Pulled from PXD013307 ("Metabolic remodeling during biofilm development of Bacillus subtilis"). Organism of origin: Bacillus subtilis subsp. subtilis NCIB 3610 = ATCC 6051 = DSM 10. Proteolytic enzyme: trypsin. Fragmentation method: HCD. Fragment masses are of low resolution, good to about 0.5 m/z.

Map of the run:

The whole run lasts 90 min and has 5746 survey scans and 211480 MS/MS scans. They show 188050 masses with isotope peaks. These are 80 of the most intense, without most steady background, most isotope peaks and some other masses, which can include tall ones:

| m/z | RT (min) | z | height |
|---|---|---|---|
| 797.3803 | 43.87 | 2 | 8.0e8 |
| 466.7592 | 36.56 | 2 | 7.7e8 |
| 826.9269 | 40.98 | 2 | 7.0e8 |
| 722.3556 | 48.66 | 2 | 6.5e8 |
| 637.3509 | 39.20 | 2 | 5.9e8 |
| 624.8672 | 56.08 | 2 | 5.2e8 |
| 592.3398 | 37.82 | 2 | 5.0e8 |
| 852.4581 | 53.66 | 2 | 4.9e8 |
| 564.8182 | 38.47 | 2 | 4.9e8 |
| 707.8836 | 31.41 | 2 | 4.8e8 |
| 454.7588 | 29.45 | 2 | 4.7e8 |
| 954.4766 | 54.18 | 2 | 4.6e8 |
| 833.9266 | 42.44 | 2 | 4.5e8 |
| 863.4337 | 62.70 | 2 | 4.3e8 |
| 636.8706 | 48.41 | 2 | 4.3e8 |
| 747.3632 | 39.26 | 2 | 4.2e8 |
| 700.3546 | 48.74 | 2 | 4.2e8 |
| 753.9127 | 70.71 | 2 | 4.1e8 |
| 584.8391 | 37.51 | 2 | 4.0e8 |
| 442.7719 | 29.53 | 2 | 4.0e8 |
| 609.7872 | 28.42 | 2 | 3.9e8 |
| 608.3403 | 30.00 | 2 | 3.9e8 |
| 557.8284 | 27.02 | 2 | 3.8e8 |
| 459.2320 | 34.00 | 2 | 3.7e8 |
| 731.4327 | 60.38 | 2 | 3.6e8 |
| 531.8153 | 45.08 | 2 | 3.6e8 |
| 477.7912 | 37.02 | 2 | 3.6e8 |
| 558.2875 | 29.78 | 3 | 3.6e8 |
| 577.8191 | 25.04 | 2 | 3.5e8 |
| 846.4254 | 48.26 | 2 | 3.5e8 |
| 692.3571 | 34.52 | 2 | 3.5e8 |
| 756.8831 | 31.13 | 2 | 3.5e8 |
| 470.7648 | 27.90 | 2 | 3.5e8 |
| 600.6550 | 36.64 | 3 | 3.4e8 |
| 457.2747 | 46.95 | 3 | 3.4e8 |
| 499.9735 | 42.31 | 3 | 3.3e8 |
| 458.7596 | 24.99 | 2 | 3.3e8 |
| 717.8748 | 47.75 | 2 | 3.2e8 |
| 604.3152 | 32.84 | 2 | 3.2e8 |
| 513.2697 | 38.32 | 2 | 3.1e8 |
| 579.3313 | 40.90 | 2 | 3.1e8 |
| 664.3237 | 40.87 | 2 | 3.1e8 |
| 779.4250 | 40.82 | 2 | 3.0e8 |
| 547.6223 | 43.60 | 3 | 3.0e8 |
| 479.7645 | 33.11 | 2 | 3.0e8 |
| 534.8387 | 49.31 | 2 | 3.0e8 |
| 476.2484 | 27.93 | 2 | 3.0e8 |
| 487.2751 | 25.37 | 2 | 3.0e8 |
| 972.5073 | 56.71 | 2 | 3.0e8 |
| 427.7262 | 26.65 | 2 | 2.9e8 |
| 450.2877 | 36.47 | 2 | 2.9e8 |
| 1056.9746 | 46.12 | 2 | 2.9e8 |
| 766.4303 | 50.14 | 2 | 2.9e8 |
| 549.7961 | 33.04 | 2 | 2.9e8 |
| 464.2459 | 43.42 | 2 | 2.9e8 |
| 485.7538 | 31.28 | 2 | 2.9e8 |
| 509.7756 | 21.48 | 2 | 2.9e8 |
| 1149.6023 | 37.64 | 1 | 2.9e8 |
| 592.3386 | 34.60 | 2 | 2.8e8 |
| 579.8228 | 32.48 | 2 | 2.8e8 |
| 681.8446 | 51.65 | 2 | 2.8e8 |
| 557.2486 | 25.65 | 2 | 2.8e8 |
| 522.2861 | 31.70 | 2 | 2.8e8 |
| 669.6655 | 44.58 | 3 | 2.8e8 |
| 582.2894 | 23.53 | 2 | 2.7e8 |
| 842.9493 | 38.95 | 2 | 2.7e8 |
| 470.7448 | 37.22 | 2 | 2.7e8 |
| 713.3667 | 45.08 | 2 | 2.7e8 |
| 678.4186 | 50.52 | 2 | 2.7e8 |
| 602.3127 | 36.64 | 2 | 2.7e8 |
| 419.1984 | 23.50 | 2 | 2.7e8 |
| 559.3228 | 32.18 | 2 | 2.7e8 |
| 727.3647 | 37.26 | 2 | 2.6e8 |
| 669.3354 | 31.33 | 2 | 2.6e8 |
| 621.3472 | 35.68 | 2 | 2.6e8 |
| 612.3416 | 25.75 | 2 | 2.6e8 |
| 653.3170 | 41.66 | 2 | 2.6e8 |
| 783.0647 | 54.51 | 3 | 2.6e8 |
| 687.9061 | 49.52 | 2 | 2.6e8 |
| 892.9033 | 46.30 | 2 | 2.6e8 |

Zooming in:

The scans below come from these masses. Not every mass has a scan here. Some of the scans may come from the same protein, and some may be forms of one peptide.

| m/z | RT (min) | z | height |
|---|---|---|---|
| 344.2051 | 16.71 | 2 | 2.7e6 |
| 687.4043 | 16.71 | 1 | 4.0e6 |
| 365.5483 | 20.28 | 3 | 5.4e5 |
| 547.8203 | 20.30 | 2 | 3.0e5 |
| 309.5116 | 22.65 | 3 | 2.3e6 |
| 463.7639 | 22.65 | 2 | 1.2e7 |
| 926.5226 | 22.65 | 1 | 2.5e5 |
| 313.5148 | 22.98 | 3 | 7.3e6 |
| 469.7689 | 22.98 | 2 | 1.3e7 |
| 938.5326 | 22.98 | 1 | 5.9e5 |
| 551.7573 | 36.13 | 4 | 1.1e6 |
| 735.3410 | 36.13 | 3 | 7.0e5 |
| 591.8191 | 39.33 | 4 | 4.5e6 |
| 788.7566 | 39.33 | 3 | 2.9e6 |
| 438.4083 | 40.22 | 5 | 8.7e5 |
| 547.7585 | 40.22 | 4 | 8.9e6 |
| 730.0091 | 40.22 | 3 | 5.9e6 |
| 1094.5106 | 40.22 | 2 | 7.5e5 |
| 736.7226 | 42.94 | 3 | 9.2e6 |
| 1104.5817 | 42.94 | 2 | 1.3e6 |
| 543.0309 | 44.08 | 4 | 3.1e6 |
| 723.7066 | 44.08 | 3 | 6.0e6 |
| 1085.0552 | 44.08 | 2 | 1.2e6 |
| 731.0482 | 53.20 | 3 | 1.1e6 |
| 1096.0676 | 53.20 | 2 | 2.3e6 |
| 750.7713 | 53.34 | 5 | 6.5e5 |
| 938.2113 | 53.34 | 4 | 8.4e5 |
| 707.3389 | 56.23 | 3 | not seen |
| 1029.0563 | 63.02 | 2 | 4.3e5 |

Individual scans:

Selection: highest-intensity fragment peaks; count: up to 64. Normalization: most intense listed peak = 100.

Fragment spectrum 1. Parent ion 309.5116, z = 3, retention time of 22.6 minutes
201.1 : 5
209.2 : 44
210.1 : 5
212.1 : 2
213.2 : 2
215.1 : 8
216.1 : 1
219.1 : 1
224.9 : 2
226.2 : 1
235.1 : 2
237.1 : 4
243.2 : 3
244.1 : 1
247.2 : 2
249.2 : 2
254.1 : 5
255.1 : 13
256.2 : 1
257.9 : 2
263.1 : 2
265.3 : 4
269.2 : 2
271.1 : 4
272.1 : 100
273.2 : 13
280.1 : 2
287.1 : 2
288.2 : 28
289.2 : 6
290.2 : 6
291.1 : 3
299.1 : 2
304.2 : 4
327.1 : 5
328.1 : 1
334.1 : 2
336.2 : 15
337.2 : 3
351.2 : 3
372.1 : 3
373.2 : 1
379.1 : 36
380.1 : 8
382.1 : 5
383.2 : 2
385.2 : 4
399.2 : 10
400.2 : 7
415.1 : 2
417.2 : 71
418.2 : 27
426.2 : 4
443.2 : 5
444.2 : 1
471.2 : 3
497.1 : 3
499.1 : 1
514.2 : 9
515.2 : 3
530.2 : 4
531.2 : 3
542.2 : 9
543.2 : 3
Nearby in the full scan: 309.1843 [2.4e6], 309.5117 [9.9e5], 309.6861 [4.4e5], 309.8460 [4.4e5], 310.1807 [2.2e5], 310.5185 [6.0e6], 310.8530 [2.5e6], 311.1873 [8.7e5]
Candidate sequences:
1. AHVAYIPR	85%
2. something unlisted	15%
Ion assignments:
209.2 b2
255.1 y2-NH3
272.1 y2
379.1 b4
380.1 b4 13C
385.2 y3
542.2 b5
543.2 b5 13C

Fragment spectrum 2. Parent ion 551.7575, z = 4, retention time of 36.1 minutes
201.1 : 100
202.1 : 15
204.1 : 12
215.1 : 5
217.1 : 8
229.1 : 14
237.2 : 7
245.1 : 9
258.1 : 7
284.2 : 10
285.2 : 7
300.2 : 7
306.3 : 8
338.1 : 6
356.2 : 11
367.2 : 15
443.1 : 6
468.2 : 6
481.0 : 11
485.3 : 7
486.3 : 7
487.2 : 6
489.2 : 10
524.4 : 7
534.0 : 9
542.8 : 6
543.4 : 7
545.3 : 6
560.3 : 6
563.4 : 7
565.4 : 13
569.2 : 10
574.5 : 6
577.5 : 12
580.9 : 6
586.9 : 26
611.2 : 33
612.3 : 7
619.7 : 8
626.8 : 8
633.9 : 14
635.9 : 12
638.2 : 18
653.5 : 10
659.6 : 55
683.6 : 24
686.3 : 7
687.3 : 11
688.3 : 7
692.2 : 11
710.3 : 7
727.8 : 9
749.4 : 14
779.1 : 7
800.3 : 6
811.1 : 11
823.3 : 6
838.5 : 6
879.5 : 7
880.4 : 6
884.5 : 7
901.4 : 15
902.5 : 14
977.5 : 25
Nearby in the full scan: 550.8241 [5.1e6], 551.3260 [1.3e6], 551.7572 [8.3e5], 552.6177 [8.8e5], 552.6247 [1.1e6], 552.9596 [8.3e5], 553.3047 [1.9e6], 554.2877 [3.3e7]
Candidate sequences:
1. DIAFHSM(ox)C(cam)EHHLVPFYGK	99%
Ion assignments:
201.1 a2
204.1 y2
229.1 b2
300.2 b3
306.3 y5^2+
367.2 y3
481.0 y8^2+ or b8-H2O^2+
586.9 y14^3+
611.2 y5
612.3 y5 13C
635.9 y15^3+
659.6 y16^3+
710.3 y6
800.3 b7-H2O
811.1 y13^2+
823.3 y7
879.5 y14^2+

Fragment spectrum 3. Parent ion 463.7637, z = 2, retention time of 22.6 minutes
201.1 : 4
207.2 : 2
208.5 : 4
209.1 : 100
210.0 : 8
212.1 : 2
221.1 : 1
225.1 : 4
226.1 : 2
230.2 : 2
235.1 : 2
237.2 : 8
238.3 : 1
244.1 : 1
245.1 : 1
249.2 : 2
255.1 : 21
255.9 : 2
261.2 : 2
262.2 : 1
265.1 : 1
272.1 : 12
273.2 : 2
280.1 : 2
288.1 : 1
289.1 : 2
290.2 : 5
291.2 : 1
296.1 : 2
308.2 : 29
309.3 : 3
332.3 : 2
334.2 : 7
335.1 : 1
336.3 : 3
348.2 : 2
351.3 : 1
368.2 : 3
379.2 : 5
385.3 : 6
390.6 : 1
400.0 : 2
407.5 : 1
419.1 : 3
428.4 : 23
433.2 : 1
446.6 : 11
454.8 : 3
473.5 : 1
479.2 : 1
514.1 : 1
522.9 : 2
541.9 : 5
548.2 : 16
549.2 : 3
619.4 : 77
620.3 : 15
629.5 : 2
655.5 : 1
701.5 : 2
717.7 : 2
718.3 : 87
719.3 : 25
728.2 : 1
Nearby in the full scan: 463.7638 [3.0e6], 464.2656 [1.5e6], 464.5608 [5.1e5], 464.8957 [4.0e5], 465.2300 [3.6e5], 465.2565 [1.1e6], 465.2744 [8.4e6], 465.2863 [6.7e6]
The same neutral mass as scan 1, at another charge and at about the same time. Recurring here: that scan's b2, b4, y2 and y3.
Candidate sequences:
1. AHVAYIPR	99%
Ion assignments:
209.1 b2
255.1 y2-NH3
272.1 y2
290.2 b3-H2O
308.2 b3
368.2 y3-NH3
379.2 b4
385.3 y3
428.4 y7^2+
454.8 precursor-H2O^2+
548.2 y4
549.2 y4 13C
619.4 y5
620.3 y5 13C
718.3 y6
719.3 y6 13C

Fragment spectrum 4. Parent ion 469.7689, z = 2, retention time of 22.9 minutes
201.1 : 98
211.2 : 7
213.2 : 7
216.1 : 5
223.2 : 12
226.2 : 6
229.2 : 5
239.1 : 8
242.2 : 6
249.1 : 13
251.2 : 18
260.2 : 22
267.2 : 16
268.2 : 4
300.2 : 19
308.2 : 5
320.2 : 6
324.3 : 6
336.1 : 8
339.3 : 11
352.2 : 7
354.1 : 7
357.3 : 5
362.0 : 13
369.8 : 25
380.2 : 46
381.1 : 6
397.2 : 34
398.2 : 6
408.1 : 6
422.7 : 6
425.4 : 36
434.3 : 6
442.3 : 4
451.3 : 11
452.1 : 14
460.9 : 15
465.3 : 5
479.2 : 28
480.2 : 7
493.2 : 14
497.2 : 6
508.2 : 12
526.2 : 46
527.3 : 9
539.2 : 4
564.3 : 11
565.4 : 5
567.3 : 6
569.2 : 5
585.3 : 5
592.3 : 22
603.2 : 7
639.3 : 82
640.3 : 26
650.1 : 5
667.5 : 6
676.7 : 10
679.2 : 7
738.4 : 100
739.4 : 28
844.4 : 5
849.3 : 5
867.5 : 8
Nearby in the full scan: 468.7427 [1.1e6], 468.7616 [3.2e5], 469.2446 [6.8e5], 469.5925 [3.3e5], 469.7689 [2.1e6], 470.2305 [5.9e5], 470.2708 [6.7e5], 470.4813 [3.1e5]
Candidate sequences:
1. AEVLEHIK	99%
Ion assignments:
201.1 b2
242.2 y2-H2O
260.2 y2
300.2 b3
320.2 y5^2+
369.8 y6^2+
380.2 y3-NH3
381.1 y3-NH3 13C
397.2 y3
398.2 y3 13C
425.4 y7-H2O^2+
434.3 y7^2+
460.9 precursor-H2O^2+
508.2 y4-H2O
526.2 y4
527.3 y4 13C
639.3 y5
640.3 y5 13C
738.4 y6
739.4 y6 13C
867.5 y7

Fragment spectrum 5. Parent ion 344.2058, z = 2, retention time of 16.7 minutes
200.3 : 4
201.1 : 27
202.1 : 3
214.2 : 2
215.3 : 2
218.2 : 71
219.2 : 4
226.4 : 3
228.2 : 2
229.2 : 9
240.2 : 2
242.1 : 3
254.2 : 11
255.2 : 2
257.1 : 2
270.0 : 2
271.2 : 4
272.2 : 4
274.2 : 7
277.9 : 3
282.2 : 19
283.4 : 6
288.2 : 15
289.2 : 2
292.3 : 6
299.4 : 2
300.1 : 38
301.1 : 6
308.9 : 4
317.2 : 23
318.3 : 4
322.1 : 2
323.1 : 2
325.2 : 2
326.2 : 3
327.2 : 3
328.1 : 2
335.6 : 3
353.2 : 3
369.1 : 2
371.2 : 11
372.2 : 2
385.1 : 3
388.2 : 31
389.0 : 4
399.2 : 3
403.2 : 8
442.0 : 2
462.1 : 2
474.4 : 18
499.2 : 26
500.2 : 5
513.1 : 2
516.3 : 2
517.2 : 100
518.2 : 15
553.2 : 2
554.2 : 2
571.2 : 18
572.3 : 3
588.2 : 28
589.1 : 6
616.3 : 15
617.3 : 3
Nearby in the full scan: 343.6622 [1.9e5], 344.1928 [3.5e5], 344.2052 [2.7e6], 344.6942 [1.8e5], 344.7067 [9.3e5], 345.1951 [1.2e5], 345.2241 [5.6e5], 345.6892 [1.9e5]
Candidate sequences:
1. AVEAVAK	98%
Ion assignments:
201.1 y2-NH3
218.2 y2
282.2 b3-H2O
300.1 b3
317.2 y3
353.2 b4-H2O
371.2 b4
372.2 b4 13C
388.2 y4
389.0 y4 13C
499.2 y5-H2O
517.2 y5
518.2 y5 13C
616.3 y6
617.3 y6 13C

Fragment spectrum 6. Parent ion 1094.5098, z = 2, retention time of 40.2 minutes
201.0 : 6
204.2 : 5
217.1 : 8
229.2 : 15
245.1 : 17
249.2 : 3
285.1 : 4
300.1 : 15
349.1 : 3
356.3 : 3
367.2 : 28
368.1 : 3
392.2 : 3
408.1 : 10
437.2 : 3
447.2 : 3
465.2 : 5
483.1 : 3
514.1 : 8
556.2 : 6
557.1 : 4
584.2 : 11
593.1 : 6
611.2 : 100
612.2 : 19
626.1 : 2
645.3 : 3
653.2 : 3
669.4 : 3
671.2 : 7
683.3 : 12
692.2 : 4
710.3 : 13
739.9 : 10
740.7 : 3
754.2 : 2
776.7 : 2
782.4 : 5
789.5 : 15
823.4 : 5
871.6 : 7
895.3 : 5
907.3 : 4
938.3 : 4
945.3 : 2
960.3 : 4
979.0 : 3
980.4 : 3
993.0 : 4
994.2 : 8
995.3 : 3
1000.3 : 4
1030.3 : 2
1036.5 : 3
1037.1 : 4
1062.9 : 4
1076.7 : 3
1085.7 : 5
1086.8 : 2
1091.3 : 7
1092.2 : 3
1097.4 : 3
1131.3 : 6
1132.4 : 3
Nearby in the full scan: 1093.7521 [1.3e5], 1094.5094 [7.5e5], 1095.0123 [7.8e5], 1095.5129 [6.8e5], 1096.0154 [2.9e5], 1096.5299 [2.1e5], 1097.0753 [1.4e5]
Compared with scan 2, this peptide measures about 16.00 Da lighter. Shared peaks include that scan's b2, b3, y2, y3, y5, y6 and y7.
Candidate sequences:
1. DIAFHSMC(cam)EHHLVPFYGK	99%
Ion assignments:
201.0 a2
204.2 y2
229.2 b2
300.1 b3
367.2 y3
368.1 y3 13C
447.2 b4
556.2 a5
584.2 b5
611.2 y5
612.2 y5 13C
653.2 b6-H2O
671.2 b6
683.3 b11^2+
710.3 y6
739.9 b12^2+
789.5 b13^2+
823.4 y7
980.4 y16^2+

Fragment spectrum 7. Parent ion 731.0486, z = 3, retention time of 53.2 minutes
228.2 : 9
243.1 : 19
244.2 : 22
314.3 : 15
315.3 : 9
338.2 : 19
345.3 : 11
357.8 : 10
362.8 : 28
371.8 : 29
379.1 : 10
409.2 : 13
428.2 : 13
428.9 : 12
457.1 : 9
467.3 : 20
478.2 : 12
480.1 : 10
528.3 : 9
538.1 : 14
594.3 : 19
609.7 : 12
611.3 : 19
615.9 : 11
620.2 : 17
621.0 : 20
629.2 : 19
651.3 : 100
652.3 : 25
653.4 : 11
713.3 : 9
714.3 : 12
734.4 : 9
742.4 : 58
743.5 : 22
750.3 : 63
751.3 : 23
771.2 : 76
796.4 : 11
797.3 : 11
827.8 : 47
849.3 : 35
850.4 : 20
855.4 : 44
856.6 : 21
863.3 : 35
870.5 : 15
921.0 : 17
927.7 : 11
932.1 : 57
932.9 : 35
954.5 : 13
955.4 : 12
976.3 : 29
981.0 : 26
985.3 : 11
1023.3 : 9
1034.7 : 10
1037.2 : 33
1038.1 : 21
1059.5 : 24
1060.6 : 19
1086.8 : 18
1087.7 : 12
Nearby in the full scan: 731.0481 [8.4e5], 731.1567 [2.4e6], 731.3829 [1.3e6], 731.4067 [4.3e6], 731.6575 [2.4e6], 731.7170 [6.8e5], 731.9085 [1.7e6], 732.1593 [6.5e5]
Candidate sequences:
1. (pyro)-QILEAIGEDPNREGLLDTPK	99%
Ion assignments:
244.2 y2
338.2 b3
345.3 y3
467.3 b4
538.1 b5
651.3 b6
652.3 b6 13C
742.4 y13^2+
771.2 y14^2+
827.8 y15^2+
855.4 y8-NH3
856.6 y8-NH3 13C
863.3 y16^2+
927.7 y17^2+
1023.3 b19^2+

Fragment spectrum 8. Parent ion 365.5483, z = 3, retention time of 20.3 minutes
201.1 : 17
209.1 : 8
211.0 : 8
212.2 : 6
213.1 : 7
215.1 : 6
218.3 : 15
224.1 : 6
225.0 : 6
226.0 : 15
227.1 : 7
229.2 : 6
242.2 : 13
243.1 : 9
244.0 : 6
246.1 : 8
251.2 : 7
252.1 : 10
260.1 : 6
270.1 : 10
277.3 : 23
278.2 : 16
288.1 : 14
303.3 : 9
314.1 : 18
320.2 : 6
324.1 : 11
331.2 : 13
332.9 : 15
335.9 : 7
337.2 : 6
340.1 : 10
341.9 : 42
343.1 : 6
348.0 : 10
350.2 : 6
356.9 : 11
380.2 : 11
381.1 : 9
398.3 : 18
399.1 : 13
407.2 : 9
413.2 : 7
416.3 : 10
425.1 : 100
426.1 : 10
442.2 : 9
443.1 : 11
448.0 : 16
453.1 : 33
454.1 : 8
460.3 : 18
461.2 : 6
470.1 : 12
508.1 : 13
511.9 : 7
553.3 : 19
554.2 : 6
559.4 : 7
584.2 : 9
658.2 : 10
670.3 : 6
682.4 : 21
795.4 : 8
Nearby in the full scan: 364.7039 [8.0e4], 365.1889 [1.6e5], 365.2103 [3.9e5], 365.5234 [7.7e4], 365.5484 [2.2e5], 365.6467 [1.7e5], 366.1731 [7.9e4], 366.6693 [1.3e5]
Against scan 4, this peptide measures about 156.10 Da heavier. Shared peaks include that scan's b2. Moved by the same mass, divided by the ion's charge: scan 4's y2 to 416.3 (y3 here), y3 to 553.3 (y4 here), y4 to 682.4 (y5 here), y5 to 795.4 (y6 here), y6^2+ to 448.0 (y7^2+ here).
Candidate sequences:
1. AEVLEHIKR	99%
Ion assignments:
201.1 b2
277.3 y4^2+
303.3 y2
340.1 b6^2+
341.9 y5^2+
398.3 y6^2+ or y3-H2O
413.2 b4
416.3 y3
448.0 y7^2+
553.3 y4
554.2 y4 13C
682.4 y5
795.4 y6

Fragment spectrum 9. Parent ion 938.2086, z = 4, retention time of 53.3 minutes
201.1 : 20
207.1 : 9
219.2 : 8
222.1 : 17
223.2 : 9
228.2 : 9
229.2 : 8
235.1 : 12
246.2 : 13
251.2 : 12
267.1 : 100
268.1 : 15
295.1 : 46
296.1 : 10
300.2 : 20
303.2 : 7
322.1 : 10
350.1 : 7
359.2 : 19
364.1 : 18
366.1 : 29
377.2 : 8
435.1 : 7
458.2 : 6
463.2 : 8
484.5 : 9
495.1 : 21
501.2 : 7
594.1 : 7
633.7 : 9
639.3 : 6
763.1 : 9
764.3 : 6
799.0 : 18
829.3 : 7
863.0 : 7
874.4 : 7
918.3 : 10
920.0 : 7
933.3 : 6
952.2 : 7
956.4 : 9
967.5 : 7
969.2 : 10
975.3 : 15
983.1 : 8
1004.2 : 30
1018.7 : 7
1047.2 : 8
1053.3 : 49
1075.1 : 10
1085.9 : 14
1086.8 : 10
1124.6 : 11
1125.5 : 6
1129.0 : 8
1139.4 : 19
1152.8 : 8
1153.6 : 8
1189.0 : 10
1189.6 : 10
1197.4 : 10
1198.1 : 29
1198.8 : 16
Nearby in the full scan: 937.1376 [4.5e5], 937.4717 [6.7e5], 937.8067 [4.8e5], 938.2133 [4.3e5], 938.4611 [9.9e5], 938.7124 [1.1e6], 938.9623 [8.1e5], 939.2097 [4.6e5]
Candidate sequences:
1. MYAEVFSGLNEDPKEHFQTIFGENHEELVLVK	90%
Ion assignments:
228.2 y2-H2O
246.2 y2
267.1 a2
295.1 b2
359.2 y3
366.1 b3
458.2 y4
495.1 b4
594.1 b5
799.0 y20^3+
829.3 y7
918.3 y23^3+
952.2 y16^2+
1004.2 y26^3+
1053.3 y27^3+ or b18-H2O^2+
1085.9 y28^3+
1129.0 y29^3+
1198.1 y20^2+

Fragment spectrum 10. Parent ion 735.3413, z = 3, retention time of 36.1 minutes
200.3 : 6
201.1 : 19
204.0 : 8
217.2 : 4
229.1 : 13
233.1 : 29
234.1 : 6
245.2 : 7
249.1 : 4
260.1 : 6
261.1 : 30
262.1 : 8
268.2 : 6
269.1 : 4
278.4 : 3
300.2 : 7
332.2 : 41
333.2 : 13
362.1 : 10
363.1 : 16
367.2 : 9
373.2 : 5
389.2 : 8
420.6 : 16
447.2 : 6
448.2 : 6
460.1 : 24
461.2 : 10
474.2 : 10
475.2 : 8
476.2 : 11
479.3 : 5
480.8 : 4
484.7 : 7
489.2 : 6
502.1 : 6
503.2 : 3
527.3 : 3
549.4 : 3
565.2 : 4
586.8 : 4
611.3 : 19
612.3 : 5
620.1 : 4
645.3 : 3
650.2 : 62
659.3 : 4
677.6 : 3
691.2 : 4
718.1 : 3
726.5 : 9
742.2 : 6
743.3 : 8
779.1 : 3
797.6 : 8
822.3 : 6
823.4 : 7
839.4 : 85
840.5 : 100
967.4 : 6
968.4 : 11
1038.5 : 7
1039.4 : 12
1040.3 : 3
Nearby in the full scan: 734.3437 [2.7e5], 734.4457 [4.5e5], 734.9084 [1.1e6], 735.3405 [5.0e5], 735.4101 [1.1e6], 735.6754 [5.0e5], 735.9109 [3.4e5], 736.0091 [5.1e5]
The same neutral mass as scan 2, at another charge and at about the same time. Recurring here: scan 2's b2, b3, y2, y3, y5 and y7.
Candidate sequences:
1. DIAFHSM(ox)C(cam)EHHLVPFYGK	90%
Ion assignments:
201.1 a2
204.0 y2
229.1 b2
300.2 b3
367.2 y3
447.2 b4
549.4 y9^2+
611.3 y5
612.3 y5 13C
797.6 b13^2+
823.4 y7

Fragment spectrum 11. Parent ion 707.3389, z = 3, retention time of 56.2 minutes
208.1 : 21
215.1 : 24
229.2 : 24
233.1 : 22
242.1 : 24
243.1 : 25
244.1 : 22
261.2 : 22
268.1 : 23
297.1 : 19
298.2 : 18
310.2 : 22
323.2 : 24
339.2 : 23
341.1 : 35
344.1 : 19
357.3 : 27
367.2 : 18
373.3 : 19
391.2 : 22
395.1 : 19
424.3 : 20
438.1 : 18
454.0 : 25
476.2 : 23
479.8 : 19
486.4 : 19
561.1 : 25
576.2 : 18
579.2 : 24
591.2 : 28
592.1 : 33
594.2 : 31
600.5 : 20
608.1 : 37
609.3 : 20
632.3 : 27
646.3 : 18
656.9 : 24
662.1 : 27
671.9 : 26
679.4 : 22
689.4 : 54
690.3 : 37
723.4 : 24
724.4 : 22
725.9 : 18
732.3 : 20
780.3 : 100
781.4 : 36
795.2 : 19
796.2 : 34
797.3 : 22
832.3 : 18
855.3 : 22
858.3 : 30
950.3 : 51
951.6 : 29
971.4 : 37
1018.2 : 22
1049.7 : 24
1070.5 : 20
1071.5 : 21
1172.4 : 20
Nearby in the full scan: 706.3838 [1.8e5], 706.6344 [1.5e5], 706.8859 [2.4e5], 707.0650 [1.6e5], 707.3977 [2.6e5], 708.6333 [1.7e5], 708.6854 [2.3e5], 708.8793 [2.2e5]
Candidate sequences: no reliable match

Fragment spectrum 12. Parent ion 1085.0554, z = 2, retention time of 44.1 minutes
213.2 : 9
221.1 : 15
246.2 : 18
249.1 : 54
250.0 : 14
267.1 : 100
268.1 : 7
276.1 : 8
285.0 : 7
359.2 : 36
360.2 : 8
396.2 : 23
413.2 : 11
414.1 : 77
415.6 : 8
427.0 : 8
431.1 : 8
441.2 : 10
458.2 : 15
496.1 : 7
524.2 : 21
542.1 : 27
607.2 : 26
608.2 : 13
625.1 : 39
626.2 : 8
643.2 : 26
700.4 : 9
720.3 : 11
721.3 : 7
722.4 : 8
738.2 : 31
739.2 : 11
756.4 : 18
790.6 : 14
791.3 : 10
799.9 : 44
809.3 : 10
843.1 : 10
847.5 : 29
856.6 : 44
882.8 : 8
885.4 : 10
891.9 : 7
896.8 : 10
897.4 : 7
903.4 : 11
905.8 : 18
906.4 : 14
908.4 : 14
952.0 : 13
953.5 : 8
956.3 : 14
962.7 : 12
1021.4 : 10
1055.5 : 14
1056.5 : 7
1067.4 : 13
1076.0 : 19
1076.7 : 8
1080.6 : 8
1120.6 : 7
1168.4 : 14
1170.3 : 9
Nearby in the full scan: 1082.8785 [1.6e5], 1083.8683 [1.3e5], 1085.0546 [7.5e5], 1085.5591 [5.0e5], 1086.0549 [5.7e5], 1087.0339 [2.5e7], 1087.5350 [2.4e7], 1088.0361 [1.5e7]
Against scan 9, the neutral mass is about 1580.71 Da lighter. Shared peaks include scan 9's y2, y3, y4 and y16^2+.
Candidate sequences:
1. EHFQTIFGENHEELVLVK	99%
Ion assignments:
246.2 y2
249.1 b2-H2O
267.1 b2
359.2 y3
360.2 y3 13C
396.2 b3-H2O
414.1 b3
441.2 y4-NH3
458.2 y4
524.2 b4-H2O
542.1 b4
625.1 b5-H2O or y11-H2O^2+
643.2 b5
700.4 y6
738.2 b6-H2O
756.4 b6
799.9 b13^2+
856.6 b14^2+
885.4 b7-H2O
903.4 b7
952.0 y16^2+
1076.0 precursor-H2O^2+
1080.6 y9

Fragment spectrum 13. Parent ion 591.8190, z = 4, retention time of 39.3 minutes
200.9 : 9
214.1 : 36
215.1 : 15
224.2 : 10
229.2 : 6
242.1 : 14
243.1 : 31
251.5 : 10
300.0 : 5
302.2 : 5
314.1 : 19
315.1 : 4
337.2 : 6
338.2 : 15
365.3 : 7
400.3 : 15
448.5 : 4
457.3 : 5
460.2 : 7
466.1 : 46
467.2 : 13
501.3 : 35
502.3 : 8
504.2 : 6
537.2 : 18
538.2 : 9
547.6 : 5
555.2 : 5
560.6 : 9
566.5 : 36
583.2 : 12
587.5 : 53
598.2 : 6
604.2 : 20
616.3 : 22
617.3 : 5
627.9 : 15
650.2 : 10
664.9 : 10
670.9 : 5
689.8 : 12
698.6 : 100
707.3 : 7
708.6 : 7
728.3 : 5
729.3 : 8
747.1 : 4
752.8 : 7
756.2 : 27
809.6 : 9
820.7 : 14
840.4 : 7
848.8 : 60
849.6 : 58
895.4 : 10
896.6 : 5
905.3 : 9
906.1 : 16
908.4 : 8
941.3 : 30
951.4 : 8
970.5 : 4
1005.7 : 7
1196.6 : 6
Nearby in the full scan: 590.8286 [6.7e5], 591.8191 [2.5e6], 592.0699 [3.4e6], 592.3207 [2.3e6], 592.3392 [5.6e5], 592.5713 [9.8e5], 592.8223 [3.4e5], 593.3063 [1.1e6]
Candidate sequences:
1. QILEAIGEDPNREGLLDTPKR	99%
Ion assignments:
200.9 y3^2+
214.1 a2
224.2 b2-H2O
242.1 b2
251.5 y4^2+
337.2 b3-H2O
338.2 b3-NH3
365.3 y6^2+
400.3 y3
466.1 y12^3+
501.3 y4
502.3 y4 13C
537.2 b5-H2O
555.2 b5
566.5 y15^3+
587.5 precursor-H2O^4+
604.2 y16^3+
616.3 y5
617.3 y5 13C
627.9 y17^3+
650.2 y11^2+
670.9 y18^3+
698.6 y12^2+
729.3 y6
747.1 y13-H2O^2+
756.2 y13^2+
809.6 b15-H2O^2+
820.7 y14^2+
848.8 y15^2+
905.3 y16^2+
941.3 y17^2+
951.4 b9-H2O
1005.7 y18^2+

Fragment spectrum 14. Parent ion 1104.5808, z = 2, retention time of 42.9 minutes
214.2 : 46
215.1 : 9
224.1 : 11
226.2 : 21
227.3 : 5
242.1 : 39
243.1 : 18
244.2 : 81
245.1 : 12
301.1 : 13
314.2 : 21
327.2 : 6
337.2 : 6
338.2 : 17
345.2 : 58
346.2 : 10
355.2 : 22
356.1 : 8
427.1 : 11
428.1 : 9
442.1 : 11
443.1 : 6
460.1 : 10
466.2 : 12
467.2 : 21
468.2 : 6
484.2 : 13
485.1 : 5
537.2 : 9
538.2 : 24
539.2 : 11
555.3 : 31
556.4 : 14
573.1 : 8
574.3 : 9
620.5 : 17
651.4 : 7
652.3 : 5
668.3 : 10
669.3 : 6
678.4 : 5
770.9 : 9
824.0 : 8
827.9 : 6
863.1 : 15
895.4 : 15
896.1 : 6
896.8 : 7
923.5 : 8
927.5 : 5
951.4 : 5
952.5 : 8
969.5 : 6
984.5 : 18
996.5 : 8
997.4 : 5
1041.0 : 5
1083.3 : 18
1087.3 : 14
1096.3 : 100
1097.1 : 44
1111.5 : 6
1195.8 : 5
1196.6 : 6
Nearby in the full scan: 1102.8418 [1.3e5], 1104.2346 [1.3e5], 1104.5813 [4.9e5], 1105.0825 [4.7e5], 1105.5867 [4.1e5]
Relative to scan 7, this peptide measures about 17.02 Da heavier. Shared peaks include scan 7's y2, y3, y14^2+, y16^2+ and y17^2+. Shifted by that mass: that scan's b3 to 355.2, b4 to 484.2, b5 to 555.3, b6 to 668.3.
Candidate sequences:
1. QILEAIGEDPNREGLLDTPK	99%
Ion assignments:
214.2 a2
224.1 b2-H2O
226.2 y2-H2O
242.1 b2
244.2 y2
337.2 b3-H2O
338.2 b3-NH3
345.2 y3
355.2 b3
442.1 y4-H2O
460.1 y4
466.2 b4-H2O
467.2 b4-NH3
468.2 b4-NH3 13C
484.2 b4
485.1 b4 13C
537.2 b5-H2O
538.2 b5-NH3
539.2 b5-NH3 13C
555.3 b5
556.4 b5 13C
620.5 y11^2+
651.4 b6-NH3
668.3 b6
770.9 y14^2+
863.1 y16^2+
927.5 y17^2+
951.4 b9-H2O
952.5 b9-NH3
969.5 b9

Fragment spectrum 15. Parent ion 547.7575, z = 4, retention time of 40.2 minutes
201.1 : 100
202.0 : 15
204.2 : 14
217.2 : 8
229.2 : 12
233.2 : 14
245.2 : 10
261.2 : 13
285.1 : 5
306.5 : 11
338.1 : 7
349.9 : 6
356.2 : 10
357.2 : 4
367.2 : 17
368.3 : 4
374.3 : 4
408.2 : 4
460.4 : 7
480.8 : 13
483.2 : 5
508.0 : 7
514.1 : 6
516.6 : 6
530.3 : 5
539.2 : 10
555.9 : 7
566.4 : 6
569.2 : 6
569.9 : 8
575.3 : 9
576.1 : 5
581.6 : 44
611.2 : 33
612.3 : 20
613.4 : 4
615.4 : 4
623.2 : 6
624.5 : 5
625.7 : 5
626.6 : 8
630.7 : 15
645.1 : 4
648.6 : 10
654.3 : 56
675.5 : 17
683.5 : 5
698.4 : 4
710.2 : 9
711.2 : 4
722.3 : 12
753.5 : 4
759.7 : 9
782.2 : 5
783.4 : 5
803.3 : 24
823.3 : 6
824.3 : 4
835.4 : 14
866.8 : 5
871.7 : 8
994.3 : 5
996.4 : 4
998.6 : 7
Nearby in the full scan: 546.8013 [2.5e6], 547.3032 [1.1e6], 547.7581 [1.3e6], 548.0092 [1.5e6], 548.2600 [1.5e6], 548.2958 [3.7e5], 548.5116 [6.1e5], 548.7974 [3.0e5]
Same neutral mass as scan 6, in a different charge state and at about the same time. Recurring here: that scan's b2, b11^2+, y2, y3 and y5.
Candidate sequences:
1. DIAFHSMC(cam)EHHLVPFYGK	99%
Ion assignments:
201.1 a2
204.2 y2
229.2 b2
367.2 y3
368.3 y3 13C
480.8 y8^2+
581.6 y14^3+
611.2 y5
630.7 y15^3+
654.3 y16^3+
683.5 b11^2+
759.7 y12^2+
803.3 y13^2+
871.7 y14^2+

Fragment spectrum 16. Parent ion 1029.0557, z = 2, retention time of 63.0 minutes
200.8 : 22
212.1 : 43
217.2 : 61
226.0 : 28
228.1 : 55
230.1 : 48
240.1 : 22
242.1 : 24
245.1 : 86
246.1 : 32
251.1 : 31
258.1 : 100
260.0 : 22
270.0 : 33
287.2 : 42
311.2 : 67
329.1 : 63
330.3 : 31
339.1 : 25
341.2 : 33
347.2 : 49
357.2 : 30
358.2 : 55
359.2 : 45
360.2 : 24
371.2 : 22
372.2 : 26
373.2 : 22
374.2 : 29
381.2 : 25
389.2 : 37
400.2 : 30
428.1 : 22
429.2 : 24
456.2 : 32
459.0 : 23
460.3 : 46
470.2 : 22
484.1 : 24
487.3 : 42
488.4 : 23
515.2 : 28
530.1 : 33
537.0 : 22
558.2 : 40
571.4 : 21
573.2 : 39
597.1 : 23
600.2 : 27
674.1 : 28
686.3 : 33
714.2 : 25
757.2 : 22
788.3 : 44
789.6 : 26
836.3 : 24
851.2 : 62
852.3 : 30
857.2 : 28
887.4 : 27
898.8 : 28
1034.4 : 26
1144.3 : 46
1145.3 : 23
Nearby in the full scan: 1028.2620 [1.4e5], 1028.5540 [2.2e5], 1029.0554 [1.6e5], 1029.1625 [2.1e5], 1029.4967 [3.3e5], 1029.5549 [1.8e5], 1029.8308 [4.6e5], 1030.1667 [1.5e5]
Candidate sequences: no confident match

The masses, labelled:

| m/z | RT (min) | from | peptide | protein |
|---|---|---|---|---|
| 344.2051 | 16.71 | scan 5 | AVEAVAK | folE |
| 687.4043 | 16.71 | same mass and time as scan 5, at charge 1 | AVEAVAK | folE |
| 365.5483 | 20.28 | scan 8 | AEVLEHIKR | folE |
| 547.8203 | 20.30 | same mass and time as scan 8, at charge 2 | AEVLEHIKR | folE |
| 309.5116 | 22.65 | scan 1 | AHVAYIPR | folE |
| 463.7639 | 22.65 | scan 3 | AHVAYIPR | folE |
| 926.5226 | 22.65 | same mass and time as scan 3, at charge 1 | AHVAYIPR | folE |
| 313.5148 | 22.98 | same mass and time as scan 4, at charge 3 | AEVLEHIK | folE |
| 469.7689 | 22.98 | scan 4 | AEVLEHIK | folE |
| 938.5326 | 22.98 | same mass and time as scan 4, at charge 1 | AEVLEHIK | folE |
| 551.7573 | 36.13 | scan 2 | DIAFHSM(ox)C(cam)EHHLVPFYGK | folE |
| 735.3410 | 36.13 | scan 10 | DIAFHSM(ox)C(cam)EHHLVPFYGK | folE |
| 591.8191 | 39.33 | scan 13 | QILEAIGEDPNREGLLDTPKR | folE |
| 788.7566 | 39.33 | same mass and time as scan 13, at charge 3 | QILEAIGEDPNREGLLDTPKR | folE |
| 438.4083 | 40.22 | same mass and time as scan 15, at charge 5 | DIAFHSMC(cam)EHHLVPFYGK | folE |
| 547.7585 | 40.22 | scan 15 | DIAFHSMC(cam)EHHLVPFYGK | folE |
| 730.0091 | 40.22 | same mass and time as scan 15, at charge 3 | DIAFHSMC(cam)EHHLVPFYGK | folE |
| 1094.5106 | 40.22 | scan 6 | DIAFHSMC(cam)EHHLVPFYGK | folE |
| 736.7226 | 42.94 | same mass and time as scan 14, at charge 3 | QILEAIGEDPNREGLLDTPK | folE |
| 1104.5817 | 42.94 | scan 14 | QILEAIGEDPNREGLLDTPK | folE |
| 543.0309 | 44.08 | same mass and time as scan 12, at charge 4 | EHFQTIFGENHEELVLVK | folE |
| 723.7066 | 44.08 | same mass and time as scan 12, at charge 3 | EHFQTIFGENHEELVLVK | folE |
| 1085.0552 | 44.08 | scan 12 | EHFQTIFGENHEELVLVK | folE |
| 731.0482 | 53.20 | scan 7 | (pyro)-QILEAIGEDPNREGLLDTPK | folE |
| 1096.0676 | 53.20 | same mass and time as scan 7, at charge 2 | (pyro)-QILEAIGEDPNREGLLDTPK | folE |
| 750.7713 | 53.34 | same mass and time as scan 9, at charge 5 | MYAEVFSGLNEDPKEHFQTIFGENHEELVLVK | folE |
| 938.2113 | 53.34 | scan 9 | MYAEVFSGLNEDPKEHFQTIFGENHEELVLVK | folE |
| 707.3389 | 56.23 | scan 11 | not assigned | - |
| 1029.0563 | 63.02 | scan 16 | not assigned | - |

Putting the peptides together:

- Scans 1, 2, 3, 4, 5, 6, 7, 8, 9, 10, 12, 13, 14 and 15: 9 peptides of GTP cyclohydrolase 1 (folE, P19465). These scans cover residues 15-35, 39-96, 109-115 and 180-188 of its 190 residues.